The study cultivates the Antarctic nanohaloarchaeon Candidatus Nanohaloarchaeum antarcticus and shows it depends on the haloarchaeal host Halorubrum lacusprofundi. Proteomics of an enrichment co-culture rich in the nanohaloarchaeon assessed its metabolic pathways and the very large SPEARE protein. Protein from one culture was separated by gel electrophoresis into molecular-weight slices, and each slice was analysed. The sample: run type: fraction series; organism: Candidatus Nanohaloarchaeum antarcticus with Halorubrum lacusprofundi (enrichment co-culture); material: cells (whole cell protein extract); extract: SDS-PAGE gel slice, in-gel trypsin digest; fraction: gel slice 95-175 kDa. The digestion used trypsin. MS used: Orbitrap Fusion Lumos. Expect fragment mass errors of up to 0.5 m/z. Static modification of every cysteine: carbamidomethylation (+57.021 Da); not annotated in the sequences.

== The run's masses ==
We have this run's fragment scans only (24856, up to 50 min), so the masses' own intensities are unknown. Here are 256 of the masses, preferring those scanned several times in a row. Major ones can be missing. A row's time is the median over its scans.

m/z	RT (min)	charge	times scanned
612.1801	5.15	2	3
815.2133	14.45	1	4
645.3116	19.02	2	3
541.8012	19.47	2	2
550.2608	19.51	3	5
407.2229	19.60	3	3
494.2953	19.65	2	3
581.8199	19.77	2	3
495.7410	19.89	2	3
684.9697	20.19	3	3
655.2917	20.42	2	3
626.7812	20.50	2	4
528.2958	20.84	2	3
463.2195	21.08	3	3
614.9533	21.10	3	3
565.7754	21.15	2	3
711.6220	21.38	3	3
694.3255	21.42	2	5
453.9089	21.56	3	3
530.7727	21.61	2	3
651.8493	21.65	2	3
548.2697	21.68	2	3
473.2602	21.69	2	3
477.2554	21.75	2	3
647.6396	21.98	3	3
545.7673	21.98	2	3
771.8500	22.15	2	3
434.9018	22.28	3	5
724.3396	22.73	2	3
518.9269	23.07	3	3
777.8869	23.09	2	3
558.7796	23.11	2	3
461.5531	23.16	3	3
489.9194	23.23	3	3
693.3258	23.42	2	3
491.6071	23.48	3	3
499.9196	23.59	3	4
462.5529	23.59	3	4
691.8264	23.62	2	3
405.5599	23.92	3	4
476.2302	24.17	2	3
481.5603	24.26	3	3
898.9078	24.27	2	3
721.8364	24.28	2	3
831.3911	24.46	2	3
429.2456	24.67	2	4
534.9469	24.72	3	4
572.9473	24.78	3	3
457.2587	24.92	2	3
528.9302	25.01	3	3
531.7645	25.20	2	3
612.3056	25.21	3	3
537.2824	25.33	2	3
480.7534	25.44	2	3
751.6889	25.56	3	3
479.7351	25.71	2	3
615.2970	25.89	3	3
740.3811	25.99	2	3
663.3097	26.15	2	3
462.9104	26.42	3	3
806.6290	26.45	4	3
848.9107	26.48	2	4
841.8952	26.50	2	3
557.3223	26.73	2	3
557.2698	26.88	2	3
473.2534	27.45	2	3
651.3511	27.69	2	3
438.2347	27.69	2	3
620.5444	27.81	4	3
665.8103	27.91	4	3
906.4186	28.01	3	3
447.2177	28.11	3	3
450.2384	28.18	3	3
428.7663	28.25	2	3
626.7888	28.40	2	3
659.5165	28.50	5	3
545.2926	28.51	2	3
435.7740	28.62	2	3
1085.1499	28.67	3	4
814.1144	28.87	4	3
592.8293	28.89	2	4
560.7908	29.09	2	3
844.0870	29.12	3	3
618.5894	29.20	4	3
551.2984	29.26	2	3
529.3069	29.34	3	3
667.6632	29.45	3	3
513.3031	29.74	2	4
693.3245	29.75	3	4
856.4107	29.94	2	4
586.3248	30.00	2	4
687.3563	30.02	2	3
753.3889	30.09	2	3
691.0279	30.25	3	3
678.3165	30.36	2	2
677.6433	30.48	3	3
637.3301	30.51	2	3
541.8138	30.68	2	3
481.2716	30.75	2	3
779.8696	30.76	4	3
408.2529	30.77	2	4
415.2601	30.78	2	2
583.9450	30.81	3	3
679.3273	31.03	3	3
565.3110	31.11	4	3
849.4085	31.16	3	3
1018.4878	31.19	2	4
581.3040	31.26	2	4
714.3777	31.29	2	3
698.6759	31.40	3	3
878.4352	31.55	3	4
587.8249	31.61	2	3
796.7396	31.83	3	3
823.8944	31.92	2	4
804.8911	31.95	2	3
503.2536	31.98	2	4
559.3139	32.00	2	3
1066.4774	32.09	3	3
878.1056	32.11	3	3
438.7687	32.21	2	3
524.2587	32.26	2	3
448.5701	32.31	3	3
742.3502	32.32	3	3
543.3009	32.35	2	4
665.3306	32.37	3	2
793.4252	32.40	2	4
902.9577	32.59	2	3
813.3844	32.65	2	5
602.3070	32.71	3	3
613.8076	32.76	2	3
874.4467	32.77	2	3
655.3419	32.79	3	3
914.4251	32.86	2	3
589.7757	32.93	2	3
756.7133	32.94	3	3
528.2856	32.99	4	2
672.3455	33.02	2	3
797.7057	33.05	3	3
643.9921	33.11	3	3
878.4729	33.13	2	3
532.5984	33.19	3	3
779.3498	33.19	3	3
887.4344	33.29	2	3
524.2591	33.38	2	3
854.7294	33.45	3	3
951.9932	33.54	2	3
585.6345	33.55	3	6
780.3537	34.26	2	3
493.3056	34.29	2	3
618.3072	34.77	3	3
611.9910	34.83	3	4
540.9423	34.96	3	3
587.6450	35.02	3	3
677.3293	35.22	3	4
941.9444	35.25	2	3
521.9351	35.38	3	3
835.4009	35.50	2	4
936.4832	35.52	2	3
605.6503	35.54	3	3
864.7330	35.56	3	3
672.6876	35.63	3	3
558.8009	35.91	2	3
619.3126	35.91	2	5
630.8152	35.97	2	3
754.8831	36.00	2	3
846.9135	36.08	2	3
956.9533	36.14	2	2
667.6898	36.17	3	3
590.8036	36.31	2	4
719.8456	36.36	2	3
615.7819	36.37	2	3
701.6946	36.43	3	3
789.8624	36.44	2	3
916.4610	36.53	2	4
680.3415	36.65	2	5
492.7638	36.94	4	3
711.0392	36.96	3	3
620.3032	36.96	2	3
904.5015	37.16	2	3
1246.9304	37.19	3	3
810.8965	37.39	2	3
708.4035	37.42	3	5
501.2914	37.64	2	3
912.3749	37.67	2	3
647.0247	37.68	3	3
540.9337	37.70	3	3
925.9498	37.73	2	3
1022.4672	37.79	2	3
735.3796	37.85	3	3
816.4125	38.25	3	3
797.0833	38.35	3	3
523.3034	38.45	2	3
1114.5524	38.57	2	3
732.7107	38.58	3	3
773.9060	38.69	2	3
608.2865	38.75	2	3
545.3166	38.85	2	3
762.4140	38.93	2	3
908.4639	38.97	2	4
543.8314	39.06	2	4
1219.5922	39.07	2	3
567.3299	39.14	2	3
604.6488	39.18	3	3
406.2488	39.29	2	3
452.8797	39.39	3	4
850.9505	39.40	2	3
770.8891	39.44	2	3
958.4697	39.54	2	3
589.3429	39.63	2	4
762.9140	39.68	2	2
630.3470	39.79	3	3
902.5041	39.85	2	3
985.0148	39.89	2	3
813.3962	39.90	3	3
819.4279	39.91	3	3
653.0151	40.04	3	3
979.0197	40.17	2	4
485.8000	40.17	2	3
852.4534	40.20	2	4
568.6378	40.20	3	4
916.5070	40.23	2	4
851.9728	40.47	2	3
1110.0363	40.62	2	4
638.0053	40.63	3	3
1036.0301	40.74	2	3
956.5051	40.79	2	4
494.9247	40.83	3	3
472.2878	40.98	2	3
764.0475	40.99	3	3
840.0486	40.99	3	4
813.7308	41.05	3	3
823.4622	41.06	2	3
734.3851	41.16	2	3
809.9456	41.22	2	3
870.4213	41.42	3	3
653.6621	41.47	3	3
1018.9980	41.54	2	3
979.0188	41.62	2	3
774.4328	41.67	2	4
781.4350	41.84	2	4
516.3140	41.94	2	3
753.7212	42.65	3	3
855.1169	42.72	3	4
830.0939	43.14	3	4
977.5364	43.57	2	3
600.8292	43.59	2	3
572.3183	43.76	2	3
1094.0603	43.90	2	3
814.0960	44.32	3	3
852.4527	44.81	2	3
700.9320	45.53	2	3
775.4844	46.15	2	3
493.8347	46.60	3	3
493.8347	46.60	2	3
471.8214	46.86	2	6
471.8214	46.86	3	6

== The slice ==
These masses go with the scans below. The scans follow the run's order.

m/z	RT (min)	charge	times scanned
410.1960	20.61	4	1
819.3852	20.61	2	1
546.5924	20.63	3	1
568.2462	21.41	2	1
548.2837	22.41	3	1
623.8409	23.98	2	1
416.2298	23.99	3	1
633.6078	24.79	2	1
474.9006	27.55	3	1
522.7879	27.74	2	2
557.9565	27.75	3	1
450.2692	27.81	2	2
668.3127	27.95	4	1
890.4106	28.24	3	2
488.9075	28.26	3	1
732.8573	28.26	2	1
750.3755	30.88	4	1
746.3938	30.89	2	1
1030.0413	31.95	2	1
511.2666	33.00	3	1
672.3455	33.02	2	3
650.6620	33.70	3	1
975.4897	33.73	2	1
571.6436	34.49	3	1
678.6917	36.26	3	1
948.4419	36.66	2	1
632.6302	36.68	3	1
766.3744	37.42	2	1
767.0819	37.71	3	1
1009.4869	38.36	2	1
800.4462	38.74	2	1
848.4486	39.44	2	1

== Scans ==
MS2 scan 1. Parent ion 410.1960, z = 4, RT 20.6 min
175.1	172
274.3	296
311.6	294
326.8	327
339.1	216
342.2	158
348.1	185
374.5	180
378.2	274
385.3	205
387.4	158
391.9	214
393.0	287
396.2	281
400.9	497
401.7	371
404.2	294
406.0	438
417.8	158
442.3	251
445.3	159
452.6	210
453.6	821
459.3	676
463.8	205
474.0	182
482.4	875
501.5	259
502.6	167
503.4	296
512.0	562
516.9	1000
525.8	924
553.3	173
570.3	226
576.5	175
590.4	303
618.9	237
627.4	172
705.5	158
Proposed peptide: RTFDRDDGSEGQVR
Confidence in the match: confident
Assigned peaks: 175.1 y1; 274.3 y2; 385.3 y3-NH3; 396.2 b6++; 406.0 parent-H2O++++; 453.6 b7++; 459.3 y4; 482.4 b8++; 516.9 b9-H2O++; 525.8 b9++; 570.3 y5-H2O; 590.4 b10++; 618.9 b11++

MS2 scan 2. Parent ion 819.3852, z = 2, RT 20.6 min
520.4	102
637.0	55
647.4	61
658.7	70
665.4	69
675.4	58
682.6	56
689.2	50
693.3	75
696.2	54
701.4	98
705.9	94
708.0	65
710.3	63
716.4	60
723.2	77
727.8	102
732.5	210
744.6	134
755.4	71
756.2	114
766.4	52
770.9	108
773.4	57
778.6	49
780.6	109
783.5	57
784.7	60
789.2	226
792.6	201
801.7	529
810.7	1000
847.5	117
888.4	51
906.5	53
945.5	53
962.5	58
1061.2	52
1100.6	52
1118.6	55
Proposed peptide: RTFDRDDGSEGQVR
Confidence in the match: probable
Assigned peaks: 520.4 b4; 675.4 y6; 732.5 y7; 773.4 b6-H2O; 810.7 parent-H2O++; 847.5 y8; 888.4 b7-H2O; 906.5 b7; 962.5 y9; 1100.6 y10-H2O; 1118.6 y10

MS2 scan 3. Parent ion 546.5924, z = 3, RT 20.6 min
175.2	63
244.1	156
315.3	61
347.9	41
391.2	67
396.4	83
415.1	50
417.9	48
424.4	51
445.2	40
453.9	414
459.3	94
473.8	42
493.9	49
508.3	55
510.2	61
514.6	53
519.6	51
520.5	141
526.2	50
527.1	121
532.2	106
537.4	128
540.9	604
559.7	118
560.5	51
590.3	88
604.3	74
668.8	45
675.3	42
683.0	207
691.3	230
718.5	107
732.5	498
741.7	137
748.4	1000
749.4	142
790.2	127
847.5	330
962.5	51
Same neutral mass as scan 1, at another charge and at about the same time. Recurring here: that scan's b6++, b7++, b10++, y1 and y4.
Proposed peptide: RTFDRDDGSEGQVR
Confidence in the match: confident
Assigned peaks: 175.2 y1; 396.4 b6++; 424.4 y8++; 453.9 b7++; 459.3 y4; 520.5 b4; 540.9 parent-H2O+++; 559.7 y10++; 590.3 b10++; 675.3 y6; 683.0 b12++; 732.5 y7 or b13++; 741.7 y13++; 847.5 y8; 962.5 y9

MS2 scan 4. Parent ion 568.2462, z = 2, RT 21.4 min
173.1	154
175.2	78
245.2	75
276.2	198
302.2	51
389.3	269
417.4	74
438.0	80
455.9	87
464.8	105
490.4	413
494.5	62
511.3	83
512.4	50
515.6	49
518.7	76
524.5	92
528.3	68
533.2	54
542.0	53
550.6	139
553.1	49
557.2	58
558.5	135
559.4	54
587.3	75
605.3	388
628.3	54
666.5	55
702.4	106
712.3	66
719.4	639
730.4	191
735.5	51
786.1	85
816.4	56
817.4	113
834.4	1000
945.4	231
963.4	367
Proposed peptide: GDEDNDTLTR
Confidence in the match: confident
Assigned peaks: 173.1 b2; 175.2 y1; 276.2 y2; 302.2 b3; 389.3 y3; 490.4 y4; 587.3 y5-H2O; 605.3 y5; 628.3 b6-H2O; 702.4 y6-NH3; 719.4 y6; 816.4 y7-H2O; 817.4 y7-NH3; 834.4 y7; 945.4 y8-H2O; 963.4 y8

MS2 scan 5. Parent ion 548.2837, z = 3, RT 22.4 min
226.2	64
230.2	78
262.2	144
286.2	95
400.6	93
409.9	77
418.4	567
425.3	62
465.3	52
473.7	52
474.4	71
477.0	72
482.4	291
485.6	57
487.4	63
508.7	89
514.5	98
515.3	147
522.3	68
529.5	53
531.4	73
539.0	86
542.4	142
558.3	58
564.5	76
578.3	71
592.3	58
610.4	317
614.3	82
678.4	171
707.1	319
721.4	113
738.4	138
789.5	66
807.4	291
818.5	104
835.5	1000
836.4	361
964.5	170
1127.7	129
Proposed peptide: TKGEVYEPQQGHLR as its M+1 isotope
Confidence in the match: confident
Assigned peaks: 230.2 b2; 418.4 y7++; 425.3 y3; 465.3 y4-NH3; 482.4 y4; 514.5 y13+++; 515.3 b5; 542.4 parent-H2O+++; 564.5 y9++; 592.3 y5-H2O; 610.4 y5; 614.3 y10++; 678.4 b6 or y11++; 707.1 y12++; 721.4 y6-NH3; 738.4 y6; 789.5 b7-H2O; 807.4 b7; 818.5 y7-NH3; 835.5 y7; 836.4 y7 isotope; 964.5 y8; 1127.7 y9

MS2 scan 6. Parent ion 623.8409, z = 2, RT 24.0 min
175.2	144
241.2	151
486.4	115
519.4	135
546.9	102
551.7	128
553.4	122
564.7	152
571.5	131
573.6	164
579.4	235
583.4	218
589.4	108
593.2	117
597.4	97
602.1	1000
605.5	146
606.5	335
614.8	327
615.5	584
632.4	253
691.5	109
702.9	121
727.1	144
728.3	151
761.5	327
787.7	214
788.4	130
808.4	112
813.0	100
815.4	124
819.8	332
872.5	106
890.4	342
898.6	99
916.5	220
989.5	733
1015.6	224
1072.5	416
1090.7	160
Proposed peptide: TRVEEISTVGR
Confidence in the match: confident
Assigned peaks: 175.2 y1; 241.2 b2-NH3; 486.4 b4; 519.4 y5; 573.6 y10++; 597.4 b5-H2O; 614.8 parent-H2O++; 632.4 y6; 728.3 b6; 761.5 y7; 815.4 b7; 872.5 y8-H2O; 890.4 y8; 898.6 b8-H2O; 916.5 b8; 989.5 y9; 1015.6 b9; 1072.5 b10

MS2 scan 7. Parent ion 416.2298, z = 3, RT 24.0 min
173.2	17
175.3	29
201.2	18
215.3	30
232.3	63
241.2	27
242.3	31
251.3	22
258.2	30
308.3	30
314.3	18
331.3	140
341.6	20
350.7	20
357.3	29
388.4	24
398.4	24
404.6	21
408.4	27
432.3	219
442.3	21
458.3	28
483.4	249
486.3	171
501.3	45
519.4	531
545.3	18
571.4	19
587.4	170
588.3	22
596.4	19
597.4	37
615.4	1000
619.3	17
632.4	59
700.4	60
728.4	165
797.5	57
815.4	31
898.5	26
Same neutral mass as scan 6, at another charge and at about the same time. The peaks in common include scan 6's b4, b6, b7, y1, y5 and y6.
Proposed peptide: TRVEEISTVGR
Confidence in the match: confident
Assigned peaks: 175.3 y1; 215.3 y2-NH3; 232.3 y2; 241.2 b2-NH3; 251.3 y5-H2O++; 258.2 b2; 331.3 y3; 357.3 b3; 408.4 b7++; 432.3 y4; 486.3 b4; 501.3 y5-H2O; 519.4 y5; 587.4 a5; 597.4 b5-H2O; 615.4 b5; 632.4 y6; 728.4 b6; 797.5 b7-H2O; 815.4 b7; 898.5 b8-H2O

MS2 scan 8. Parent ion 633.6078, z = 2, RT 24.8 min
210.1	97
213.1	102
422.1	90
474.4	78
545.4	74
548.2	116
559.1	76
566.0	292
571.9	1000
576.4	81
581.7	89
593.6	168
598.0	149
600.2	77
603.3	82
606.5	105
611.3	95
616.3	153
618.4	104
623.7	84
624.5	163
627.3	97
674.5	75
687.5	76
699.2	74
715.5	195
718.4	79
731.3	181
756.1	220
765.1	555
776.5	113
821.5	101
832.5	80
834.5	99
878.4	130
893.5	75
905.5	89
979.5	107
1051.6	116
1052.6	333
Proposed peptide: unassigned

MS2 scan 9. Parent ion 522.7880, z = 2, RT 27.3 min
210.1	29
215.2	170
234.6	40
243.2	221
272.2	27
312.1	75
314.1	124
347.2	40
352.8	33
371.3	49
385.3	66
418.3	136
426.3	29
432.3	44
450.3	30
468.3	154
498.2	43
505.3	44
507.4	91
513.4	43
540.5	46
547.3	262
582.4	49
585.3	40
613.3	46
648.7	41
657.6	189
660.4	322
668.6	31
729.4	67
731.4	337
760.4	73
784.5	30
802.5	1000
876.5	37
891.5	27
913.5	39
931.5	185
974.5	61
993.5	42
Proposed peptide: LEAALEAATR
Confidence in the match: confident
Assigned peaks: 215.2 a2; 243.2 b2; 314.1 b3; 347.2 y3; 385.3 b4; 418.3 y4; 498.2 b5; 547.3 y5; 660.4 y6; 731.4 y7; 784.5 y8-H2O; 802.5 y8; 913.5 y9-H2O; 931.5 y9

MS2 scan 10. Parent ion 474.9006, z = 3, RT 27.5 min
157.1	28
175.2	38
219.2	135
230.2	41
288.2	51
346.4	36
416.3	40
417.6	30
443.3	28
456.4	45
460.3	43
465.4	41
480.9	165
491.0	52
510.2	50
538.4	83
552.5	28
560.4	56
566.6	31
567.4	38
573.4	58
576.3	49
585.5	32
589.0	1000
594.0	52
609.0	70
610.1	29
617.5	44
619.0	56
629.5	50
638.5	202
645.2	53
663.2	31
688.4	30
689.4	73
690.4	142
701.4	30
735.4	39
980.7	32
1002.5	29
Proposed peptide: FVTDELEERER
Confidence in the match: probable
Assigned peaks: 157.1 y1-H2O; 175.2 y1; 219.2 a2; 416.3 y6++; 443.3 y3-NH3; 460.3 y3; 480.9 y7++; 538.4 y8++; 560.4 b9++; 589.0 y9++; 638.5 y10++

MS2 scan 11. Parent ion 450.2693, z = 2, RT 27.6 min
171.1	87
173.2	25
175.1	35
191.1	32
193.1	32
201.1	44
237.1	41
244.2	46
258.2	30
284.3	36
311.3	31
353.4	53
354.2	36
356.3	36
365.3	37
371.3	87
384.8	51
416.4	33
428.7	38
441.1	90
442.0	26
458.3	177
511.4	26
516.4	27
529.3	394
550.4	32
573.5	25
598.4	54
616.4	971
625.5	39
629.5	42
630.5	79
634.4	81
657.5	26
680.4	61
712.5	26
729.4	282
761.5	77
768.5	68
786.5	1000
Proposed peptide: IGLSASPVR
Confidence in the match: confident
Assigned peaks: 171.1 b2; 175.1 y1; 284.3 b3; 365.3 y7++; 371.3 y3 or b4; 441.1 parent-H2O++; 458.3 y4; 529.3 y5; 616.4 y6; 712.5 y7-NH3; 729.4 y7; 768.5 y8-H2O; 786.5 y8

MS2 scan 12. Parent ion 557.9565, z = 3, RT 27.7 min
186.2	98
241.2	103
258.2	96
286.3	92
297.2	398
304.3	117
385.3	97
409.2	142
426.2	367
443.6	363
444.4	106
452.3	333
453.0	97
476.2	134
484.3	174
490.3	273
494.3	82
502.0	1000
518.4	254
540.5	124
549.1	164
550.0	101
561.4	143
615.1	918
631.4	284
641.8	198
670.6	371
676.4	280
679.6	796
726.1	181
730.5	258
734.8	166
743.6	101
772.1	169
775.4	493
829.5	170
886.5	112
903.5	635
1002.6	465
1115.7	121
Proposed peptide: EGQEIIVQVDKEER
Confidence in the match: confident
Assigned peaks: 286.3 y2-H2O; 297.2 b3-H2O; 304.3 y2; 385.3 b7++; 426.2 b4-H2O; 452.3 y7++; 502.0 y8++; 561.4 y4; 615.1 y10++; 670.6 y11-H2O++ or b6; 676.4 y5; 679.6 y11++; 743.6 y12++; 772.1 y13++; 775.4 y6; 886.5 y7-NH3; 903.5 y7; 1002.6 y8; 1115.7 y9

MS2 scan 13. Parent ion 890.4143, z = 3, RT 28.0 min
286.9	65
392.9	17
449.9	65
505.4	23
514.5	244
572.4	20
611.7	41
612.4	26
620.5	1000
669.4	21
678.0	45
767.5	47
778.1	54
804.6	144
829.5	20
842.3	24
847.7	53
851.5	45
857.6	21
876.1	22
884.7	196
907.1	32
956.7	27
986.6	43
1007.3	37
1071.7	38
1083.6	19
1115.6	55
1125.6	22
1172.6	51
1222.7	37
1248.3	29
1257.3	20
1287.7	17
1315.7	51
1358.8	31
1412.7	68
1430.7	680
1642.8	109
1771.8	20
Proposed peptide: EELRETVEEAEDPDENPDRLAGR
Confidence in the match: confident
Assigned peaks: 286.9 y5++; 449.9 y8++; 514.5 y9++; 572.4 y5; 620.5 y11++; 678.0 y12++; 767.5 y7-NH3; 778.1 y14++; 804.6 y21+++; 842.3 y15++; 847.7 y22+++; 857.6 b7; 884.7 parent-H2O+++; 907.1 y16++; 956.7 y17++; 986.6 b8; 1007.3 y18++; 1071.7 y19++; 1115.6 b9; 1125.6 y10-NH3; 1222.7 y11-NH3; 1248.3 b22++; 1315.7 b11; 1412.7 b12-H2O; 1430.7 b12; 1642.8 b14; 1771.8 b15

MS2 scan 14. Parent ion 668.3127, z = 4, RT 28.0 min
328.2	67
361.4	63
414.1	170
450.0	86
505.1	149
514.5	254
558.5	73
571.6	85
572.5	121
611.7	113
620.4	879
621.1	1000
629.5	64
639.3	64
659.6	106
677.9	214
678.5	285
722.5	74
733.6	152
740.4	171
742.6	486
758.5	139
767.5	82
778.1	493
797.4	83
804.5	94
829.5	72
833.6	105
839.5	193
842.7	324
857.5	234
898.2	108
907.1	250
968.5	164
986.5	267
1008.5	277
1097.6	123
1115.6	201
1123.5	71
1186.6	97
Proposed peptide: EELRETVEEAEDPDENPDRLAGR as its M+1 isotope
Confidence in the match: confident
Assigned peaks: 414.1 y11+++; 450.0 y8++; 514.5 y9++; 558.5 b9++; 572.5 y5; 620.4 y11++; 639.3 b5-H2O; 677.9 y12++; 733.6 y13-H2O++; 740.4 b6-H2O; 742.6 y13++; 758.5 b6; 767.5 y7-NH3; 778.1 y14++; 804.5 y21+++; 829.5 a7; 833.6 y15-H2O++; 839.5 b7-H2O; 842.7 y15++; 857.5 b7; 907.1 y16++; 968.5 b8-H2O; 986.5 b8; 1097.6 b9-H2O; 1115.6 b9; 1186.6 b10

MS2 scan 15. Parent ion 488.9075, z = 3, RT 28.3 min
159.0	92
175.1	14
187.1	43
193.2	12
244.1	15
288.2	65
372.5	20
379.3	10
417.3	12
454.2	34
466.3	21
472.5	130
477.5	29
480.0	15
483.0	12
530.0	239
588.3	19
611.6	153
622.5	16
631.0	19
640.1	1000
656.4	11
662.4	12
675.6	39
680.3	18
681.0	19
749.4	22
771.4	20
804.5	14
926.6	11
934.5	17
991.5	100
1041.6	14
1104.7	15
Proposed peptide: DAGYDAERVAELR
Confidence in the match: confident
Assigned peaks: 159.0 a2; 187.1 b2; 288.2 y2; 372.5 y6++; 472.5 y8++; 530.0 y9++; 611.6 y10++; 640.1 y11++; 675.6 y12++

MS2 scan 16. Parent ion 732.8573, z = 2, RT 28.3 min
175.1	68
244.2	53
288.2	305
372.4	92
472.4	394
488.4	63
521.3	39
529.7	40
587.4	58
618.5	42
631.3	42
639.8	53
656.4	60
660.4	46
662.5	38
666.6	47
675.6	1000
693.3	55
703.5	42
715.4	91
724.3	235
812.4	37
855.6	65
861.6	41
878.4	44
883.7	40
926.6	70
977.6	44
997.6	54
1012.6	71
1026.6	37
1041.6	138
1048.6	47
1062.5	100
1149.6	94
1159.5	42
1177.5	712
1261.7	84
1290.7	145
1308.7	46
Same neutral mass as scan 15, in a different charge state and at about the same time. Recurring here: that scan's y2, y6++, y8++, y11++ and y12++.
Proposed peptide: DAGYDAERVAELR
Confidence in the match: confident
Assigned peaks: 175.1 y1; 244.2 b3; 288.2 y2; 372.4 y6++; 472.4 y8++; 488.4 y4; 587.4 y5; 639.8 y11++; 675.6 y12++; 855.6 y7-NH3; 878.4 b8; 926.6 y8-NH3; 977.6 b9; 1041.6 y9-NH3; 1048.6 b10; 1149.6 a11; 1159.5 b11-H2O; 1177.5 b11; 1261.7 y11-NH3; 1290.7 b12

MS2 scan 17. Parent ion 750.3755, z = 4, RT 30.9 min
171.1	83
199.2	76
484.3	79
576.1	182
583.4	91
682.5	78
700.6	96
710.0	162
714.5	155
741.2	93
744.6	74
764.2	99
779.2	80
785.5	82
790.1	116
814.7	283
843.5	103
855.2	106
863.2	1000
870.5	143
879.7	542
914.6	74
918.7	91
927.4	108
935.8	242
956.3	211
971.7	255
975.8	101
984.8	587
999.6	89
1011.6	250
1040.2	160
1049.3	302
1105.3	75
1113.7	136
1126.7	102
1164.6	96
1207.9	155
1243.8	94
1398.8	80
Proposed peptide: VVEALASTEEGGEPTEGDVKEYFGKVEK as its M+1 isotope
Confidence in the match: probable
Assigned peaks: 171.1 a2; 199.2 b2; 484.3 a5; 576.1 y15+++; 583.4 b6; 814.7 y14++; 863.2 y15++; 870.5 y7; 935.8 b19++; 956.3 y17++; 984.8 y18++; 999.6 y8; 1011.6 b10-H2O; 1049.3 y19++; 1164.6 y21++; 1207.9 y22++; 1243.8 y23++; 1398.8 y12

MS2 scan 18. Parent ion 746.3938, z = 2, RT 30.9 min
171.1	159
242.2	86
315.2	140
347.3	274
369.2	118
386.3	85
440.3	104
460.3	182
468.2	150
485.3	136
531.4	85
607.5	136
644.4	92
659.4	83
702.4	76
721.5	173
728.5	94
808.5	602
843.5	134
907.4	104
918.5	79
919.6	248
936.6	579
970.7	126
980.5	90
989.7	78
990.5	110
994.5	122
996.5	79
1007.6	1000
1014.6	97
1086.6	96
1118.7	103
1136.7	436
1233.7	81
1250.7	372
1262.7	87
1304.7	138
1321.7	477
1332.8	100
Proposed peptide: AVANEAQSNFISIK
Confidence in the match: confident
Assigned peaks: 171.1 b2; 242.2 b3; 347.3 y3; 460.3 y4; 468.2 b5-NH3; 485.3 b5; 607.5 y5; 721.5 y6; 808.5 y7; 918.5 y8-H2O; 919.6 y8-NH3; 936.6 y8; 989.7 y9-H2O; 990.5 y9-NH3; 1007.6 y9; 1014.6 b10-H2O; 1118.7 y10-H2O; 1136.7 y10; 1233.7 y11-NH3; 1250.7 y11; 1304.7 y12-NH3; 1321.7 y12

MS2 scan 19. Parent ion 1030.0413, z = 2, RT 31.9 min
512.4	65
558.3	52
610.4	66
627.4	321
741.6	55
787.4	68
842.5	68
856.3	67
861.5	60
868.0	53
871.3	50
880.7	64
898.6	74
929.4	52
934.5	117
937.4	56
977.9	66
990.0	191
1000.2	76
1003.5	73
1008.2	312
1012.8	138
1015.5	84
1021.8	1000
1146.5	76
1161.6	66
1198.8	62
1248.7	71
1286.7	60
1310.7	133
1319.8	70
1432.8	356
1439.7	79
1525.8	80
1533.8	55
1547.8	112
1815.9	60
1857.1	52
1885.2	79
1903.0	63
Proposed peptide: RLLEDIASGNELGNTSTLR
Confidence in the match: confident
Assigned peaks: 512.4 b4; 610.4 b5-NH3; 627.4 b5; 861.5 y8; 880.7 b8-H2O; 898.6 b8; 1161.6 y11; 1198.8 b11; 1248.7 y12; 1319.8 y13; 1432.8 y14; 1547.8 y15; 1857.1 a18; 1903.0 y18

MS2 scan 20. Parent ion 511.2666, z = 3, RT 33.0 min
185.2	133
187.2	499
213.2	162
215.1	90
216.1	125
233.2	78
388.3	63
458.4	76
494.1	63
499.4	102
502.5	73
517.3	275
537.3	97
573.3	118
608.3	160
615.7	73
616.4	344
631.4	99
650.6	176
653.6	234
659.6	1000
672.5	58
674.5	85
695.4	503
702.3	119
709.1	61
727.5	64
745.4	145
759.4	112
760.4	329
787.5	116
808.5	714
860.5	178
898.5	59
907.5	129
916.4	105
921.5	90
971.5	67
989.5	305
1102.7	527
Proposed peptide: not identified

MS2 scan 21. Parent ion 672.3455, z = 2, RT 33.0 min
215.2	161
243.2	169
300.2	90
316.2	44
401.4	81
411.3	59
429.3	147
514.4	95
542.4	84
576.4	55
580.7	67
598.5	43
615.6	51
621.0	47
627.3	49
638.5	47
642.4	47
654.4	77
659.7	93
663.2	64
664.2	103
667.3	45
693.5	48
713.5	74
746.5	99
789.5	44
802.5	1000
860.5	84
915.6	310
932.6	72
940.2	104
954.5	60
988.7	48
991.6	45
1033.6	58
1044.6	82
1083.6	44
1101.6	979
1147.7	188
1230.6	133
Proposed peptide: LEGELPEWATAK
Confidence in the match: confident
Assigned peaks: 215.2 a2; 243.2 b2; 300.2 b3; 411.3 b4-H2O; 429.3 b4; 514.4 a5; 542.4 b5; 576.4 y5; 664.2 parent-NH3++; 802.5 y7; 915.6 y8; 954.5 b8; 1044.6 y9; 1083.6 y10-H2O; 1101.6 y10; 1230.6 y11

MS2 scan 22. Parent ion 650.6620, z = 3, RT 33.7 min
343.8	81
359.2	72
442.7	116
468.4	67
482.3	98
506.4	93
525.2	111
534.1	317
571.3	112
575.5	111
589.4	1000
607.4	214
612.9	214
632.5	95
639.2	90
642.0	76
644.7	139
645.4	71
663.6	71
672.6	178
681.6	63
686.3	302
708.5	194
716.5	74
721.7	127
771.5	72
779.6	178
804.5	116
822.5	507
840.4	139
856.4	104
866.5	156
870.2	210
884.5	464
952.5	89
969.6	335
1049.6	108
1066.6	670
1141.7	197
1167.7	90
Proposed peptide: TRTDDPPTPFNTTAFIR
Confidence in the match: confident
Assigned peaks: 343.8 b6++; 359.2 b3; 442.7 b8++; 482.3 b9-H2O++; 506.4 y4; 534.1 y9++; 571.3 b5-H2O; 575.5 y10-H2O++; 589.4 b5; 607.4 y5; 612.9 b11-H2O++; 644.7 parent-H2O+++; 672.6 b12++ or y12-H2O++; 681.6 y12++; 686.3 b6; 708.5 y6; 804.5 y7-H2O; 822.5 y7; 866.5 b8-H2O; 884.5 b8; 952.5 y8-NH3; 969.6 y8; 1049.6 y9-NH3; 1066.6 y9; 1167.7 y10

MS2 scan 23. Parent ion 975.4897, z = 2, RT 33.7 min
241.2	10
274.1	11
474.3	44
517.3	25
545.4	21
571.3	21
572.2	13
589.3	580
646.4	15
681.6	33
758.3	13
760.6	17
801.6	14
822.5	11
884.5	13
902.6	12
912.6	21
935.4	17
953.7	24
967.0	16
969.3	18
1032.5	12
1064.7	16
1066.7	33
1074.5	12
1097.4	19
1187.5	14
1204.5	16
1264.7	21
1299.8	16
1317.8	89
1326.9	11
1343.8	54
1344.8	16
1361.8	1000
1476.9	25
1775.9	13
Same neutral mass as scan 22, at another charge and at about the same time. Shared peaks include scan 22's b5, b8, y7, y9 and y12++.
Proposed peptide: TRTDDPPTPFNTTAFIR
Confidence in the match: confident
Assigned peaks: 474.3 b4; 571.3 b5-H2O; 589.3 b5; 681.6 y12++; 822.5 y7; 884.5 b8; 953.7 a9; 1066.7 y9; 1264.7 y11; 1361.8 y12; 1476.9 y13; 1775.9 b16

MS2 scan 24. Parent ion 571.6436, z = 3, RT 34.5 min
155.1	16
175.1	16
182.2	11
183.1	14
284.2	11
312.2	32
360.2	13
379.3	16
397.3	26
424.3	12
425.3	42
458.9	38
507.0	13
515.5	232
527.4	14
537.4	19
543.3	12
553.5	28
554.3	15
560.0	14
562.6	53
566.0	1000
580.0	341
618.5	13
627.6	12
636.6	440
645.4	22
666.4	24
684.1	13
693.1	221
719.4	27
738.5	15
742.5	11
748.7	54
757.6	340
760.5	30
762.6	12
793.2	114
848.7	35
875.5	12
Proposed peptide: QAELLEIRDELVER
Confidence in the match: confident
Assigned peaks: 312.2 b3-NH3; 425.3 b4-NH3; 458.9 y7++; 515.5 y8++; 566.0 parent-H2O+++; 580.0 y9++; 636.6 y10++; 645.4 y5; 666.4 b6-H2O; 693.1 y11++; 748.7 y12-H2O++; 757.6 y12++; 760.5 y6; 793.2 y13++

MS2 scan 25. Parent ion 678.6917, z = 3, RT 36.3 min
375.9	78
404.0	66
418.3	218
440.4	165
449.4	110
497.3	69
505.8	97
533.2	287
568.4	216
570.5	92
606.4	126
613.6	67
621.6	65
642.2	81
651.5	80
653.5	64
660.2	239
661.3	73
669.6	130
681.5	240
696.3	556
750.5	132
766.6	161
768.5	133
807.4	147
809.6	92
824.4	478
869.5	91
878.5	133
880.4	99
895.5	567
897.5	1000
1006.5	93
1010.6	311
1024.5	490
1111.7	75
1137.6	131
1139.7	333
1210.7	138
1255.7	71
Proposed peptide: RLINALSELEAQYDGSVR
Confidence in the match: confident
Assigned peaks: 418.3 y4; 449.4 b8++; 505.8 b9++; 533.2 y5; 568.4 b5; 570.5 b10++; 653.5 a6; 681.5 b6; 696.3 y6; 750.5 b7-H2O; 768.5 b7; 807.4 y7-NH3; 824.4 y7; 869.5 a8; 878.5 y8-NH3; 895.5 y8; 897.5 b8; 1010.6 b9; 1024.5 y9; 1111.7 a10; 1137.6 y10; 1139.7 b10; 1210.7 b11

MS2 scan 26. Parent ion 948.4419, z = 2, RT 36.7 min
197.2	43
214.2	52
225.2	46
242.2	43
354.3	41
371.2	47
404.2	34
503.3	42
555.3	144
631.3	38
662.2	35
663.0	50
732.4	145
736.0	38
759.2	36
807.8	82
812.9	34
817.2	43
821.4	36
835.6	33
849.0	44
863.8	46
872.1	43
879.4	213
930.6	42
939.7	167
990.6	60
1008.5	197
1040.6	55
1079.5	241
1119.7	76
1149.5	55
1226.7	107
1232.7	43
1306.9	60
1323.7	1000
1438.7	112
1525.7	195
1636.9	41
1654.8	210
Proposed peptide: QLESDPFAEFTQVNDR
Confidence in the match: confident
Assigned peaks: 214.2 a2; 225.2 b2-NH3; 242.2 b2; 354.3 b3-NH3; 371.2 b3; 404.2 y3; 503.3 y4; 555.3 b5-H2O; 631.3 y5; 732.4 y6; 879.4 y7; 939.7 parent-H2O++; 990.6 y8-H2O; 1008.5 y8; 1079.5 y9; 1226.7 y10; 1323.7 y11; 1438.7 y12; 1525.7 y13; 1636.9 y14-H2O; 1654.8 y14

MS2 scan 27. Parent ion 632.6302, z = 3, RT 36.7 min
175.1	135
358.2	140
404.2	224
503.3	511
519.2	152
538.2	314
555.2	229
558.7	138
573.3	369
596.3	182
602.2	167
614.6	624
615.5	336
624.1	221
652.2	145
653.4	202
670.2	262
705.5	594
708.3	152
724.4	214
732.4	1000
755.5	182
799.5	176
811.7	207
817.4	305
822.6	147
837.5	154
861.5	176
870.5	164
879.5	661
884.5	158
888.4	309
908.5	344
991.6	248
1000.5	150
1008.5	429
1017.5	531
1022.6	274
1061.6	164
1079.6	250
Same neutral mass as scan 26, at another charge and at about the same time. Recurring here: scan 26's y3, y4, y6, y7, y8 and y9.
Proposed peptide: QLESDPFAEFTQVNDR
Confidence in the match: confident
Assigned peaks: 175.1 y1; 404.2 y3; 503.3 y4; 555.2 b5-H2O; 573.3 b5; 652.2 b6-H2O; 653.4 y11-H2O++ or b6-NH3; 670.2 b6; 732.4 y6; 799.5 b7-H2O; 817.4 b7; 861.5 b15++ or y7-H2O; 879.5 y7; 884.5 y15++; 888.4 b8; 1008.5 y8; 1017.5 b9; 1079.6 y9

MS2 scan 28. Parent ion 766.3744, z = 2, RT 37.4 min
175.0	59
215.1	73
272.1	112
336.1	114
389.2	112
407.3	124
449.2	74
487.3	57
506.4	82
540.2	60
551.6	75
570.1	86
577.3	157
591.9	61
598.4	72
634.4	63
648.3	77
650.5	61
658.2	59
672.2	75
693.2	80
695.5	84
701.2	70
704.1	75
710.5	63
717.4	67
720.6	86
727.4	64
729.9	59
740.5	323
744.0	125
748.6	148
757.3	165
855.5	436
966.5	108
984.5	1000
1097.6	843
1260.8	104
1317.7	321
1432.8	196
Proposed peptide: VDGYLEDYAFLAR
Confidence in the match: confident
Assigned peaks: 175.0 y1; 215.1 b2; 272.1 b3; 407.3 a4; 506.4 y4; 540.2 y9-H2O++; 577.3 y5; 650.5 y11-H2O++; 740.5 y6; 757.3 parent-H2O++; 855.5 y7; 966.5 y8-H2O; 984.5 y8; 1097.6 y9; 1260.8 y10; 1317.7 y11; 1432.8 y12

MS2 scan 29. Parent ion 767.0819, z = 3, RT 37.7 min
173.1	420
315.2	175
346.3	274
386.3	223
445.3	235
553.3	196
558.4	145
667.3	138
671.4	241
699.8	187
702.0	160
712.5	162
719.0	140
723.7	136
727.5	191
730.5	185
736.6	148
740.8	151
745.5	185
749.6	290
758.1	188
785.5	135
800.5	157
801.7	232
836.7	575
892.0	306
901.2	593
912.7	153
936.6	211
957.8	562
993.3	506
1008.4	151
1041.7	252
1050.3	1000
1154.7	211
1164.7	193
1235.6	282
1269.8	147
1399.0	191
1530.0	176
Proposed peptide: SINALEAAMEDNKQILLVAQK
Confidence in the match: confident
Assigned peaks: 173.1 a2; 315.2 b3; 346.3 y3; 386.3 b4; 445.3 y4; 558.4 y5; 671.4 y6; 699.8 y12++; 749.6 b14-H2O++; 836.7 y15++; 892.0 y16-H2O++; 901.2 y16++; 912.7 y8; 957.8 y17++; 993.3 y18++; 1050.3 y19++; 1154.7 y10; 1269.8 y11; 1399.0 y12; 1530.0 y13

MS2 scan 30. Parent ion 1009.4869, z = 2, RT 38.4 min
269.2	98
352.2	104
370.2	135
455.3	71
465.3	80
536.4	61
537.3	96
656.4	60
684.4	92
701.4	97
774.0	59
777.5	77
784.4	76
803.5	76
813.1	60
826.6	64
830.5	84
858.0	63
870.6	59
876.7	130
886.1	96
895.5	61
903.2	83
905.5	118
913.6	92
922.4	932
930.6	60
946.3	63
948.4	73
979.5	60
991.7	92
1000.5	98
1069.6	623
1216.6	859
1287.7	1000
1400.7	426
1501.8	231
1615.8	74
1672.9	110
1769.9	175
Proposed peptide: FTPGNTLAFFPSYAEAER
Confidence in the match: confident
Assigned peaks: 784.4 b8-H2O; 876.7 y16-H2O++; 905.5 y8-NH3; 922.4 y8; 1000.5 parent-H2O++; 1069.6 y9; 1216.6 y10; 1287.7 y11; 1400.7 y12; 1501.8 y13; 1672.9 y15; 1769.9 y16

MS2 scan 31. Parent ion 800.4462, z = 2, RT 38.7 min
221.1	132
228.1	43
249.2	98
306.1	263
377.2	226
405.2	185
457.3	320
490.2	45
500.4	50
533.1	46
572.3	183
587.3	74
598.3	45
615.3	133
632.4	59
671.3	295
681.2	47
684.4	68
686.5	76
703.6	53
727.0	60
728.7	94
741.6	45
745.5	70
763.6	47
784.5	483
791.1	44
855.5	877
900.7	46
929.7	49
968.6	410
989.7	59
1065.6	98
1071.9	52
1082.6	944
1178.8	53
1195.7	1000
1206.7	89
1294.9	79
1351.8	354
Proposed peptide: TFGVINLALVDGQPR
Confidence in the match: confident
Assigned peaks: 221.1 a2; 249.2 b2; 306.1 b3; 377.2 a4; 405.2 b4; 457.3 y4; 500.4 b5-H2O; 572.3 y5; 598.3 y11++; 615.3 b6-NH3; 632.4 b6; 671.3 y6; 745.5 b7; 784.5 y7; 855.5 y8; 929.7 b9; 968.6 y9; 1065.6 y10-NH3; 1082.6 y10; 1178.8 y11-NH3; 1195.7 y11; 1294.9 y12; 1351.8 y13

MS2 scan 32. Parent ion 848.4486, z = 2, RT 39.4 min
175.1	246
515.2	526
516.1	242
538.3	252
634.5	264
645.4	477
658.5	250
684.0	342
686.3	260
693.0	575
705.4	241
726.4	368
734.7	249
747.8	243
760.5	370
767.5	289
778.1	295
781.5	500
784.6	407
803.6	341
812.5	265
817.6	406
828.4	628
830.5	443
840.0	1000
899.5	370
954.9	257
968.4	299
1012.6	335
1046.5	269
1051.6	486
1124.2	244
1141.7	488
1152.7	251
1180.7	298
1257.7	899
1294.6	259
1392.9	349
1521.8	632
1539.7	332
Against scan 24, this peptide measures about 17.03 Da lighter. Recurring here: scan 24's y5, y6, y8++ and y11++.
Proposed peptide: [Gln->pyro-Glu]-QAELLEIRDELVER
Confidence in the match: confident
Assigned peaks: 175.1 y1; 515.2 y8++; 538.3 b5; 645.4 y5; 693.0 y11++; 760.5 y6; 899.5 y7-NH3; 1051.6 b9; 1141.7 y9-NH3; 1152.7 a10; 1180.7 b10; 1392.9 b12; 1521.8 b13

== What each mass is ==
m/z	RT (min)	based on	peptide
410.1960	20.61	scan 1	RTFDRDDGSEGQVR
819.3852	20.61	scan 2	RTFDRDDGSEGQVR
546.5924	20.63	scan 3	RTFDRDDGSEGQVR
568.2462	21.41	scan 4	GDEDNDTLTR
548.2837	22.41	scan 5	TKGEVYEPQQGHLR as its M+1 isotope
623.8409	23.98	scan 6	TRVEEISTVGR
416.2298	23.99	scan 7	TRVEEISTVGR
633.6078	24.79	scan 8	unassigned
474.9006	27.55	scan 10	FVTDELEERER
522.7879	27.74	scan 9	LEAALEAATR
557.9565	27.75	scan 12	EGQEIIVQVDKEER
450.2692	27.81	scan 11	IGLSASPVR
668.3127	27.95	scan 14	EELRETVEEAEDPDENPDRLAGR as its M+1 isotope
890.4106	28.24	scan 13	EELRETVEEAEDPDENPDRLAGR
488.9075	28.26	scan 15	DAGYDAERVAELR
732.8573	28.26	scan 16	DAGYDAERVAELR
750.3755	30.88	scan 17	VVEALASTEEGGEPTEGDVKEYFGKVEK as its M+1 isotope
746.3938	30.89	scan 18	AVANEAQSNFISIK
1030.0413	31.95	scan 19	RLLEDIASGNELGNTSTLR
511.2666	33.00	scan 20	unassigned
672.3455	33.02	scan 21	LEGELPEWATAK
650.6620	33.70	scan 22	TRTDDPPTPFNTTAFIR
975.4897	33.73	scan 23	TRTDDPPTPFNTTAFIR
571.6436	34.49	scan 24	QAELLEIRDELVER
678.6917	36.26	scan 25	RLINALSELEAQYDGSVR
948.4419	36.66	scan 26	QLESDPFAEFTQVNDR
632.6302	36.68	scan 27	QLESDPFAEFTQVNDR
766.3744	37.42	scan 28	VDGYLEDYAFLAR
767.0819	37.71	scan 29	SINALEAAMEDNKQILLVAQK
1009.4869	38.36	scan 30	FTPGNTLAFFPSYAEAER
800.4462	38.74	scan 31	TFGVINLALVDGQPR
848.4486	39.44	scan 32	[Gln->pyro-Glu]-QAELLEIRDELVER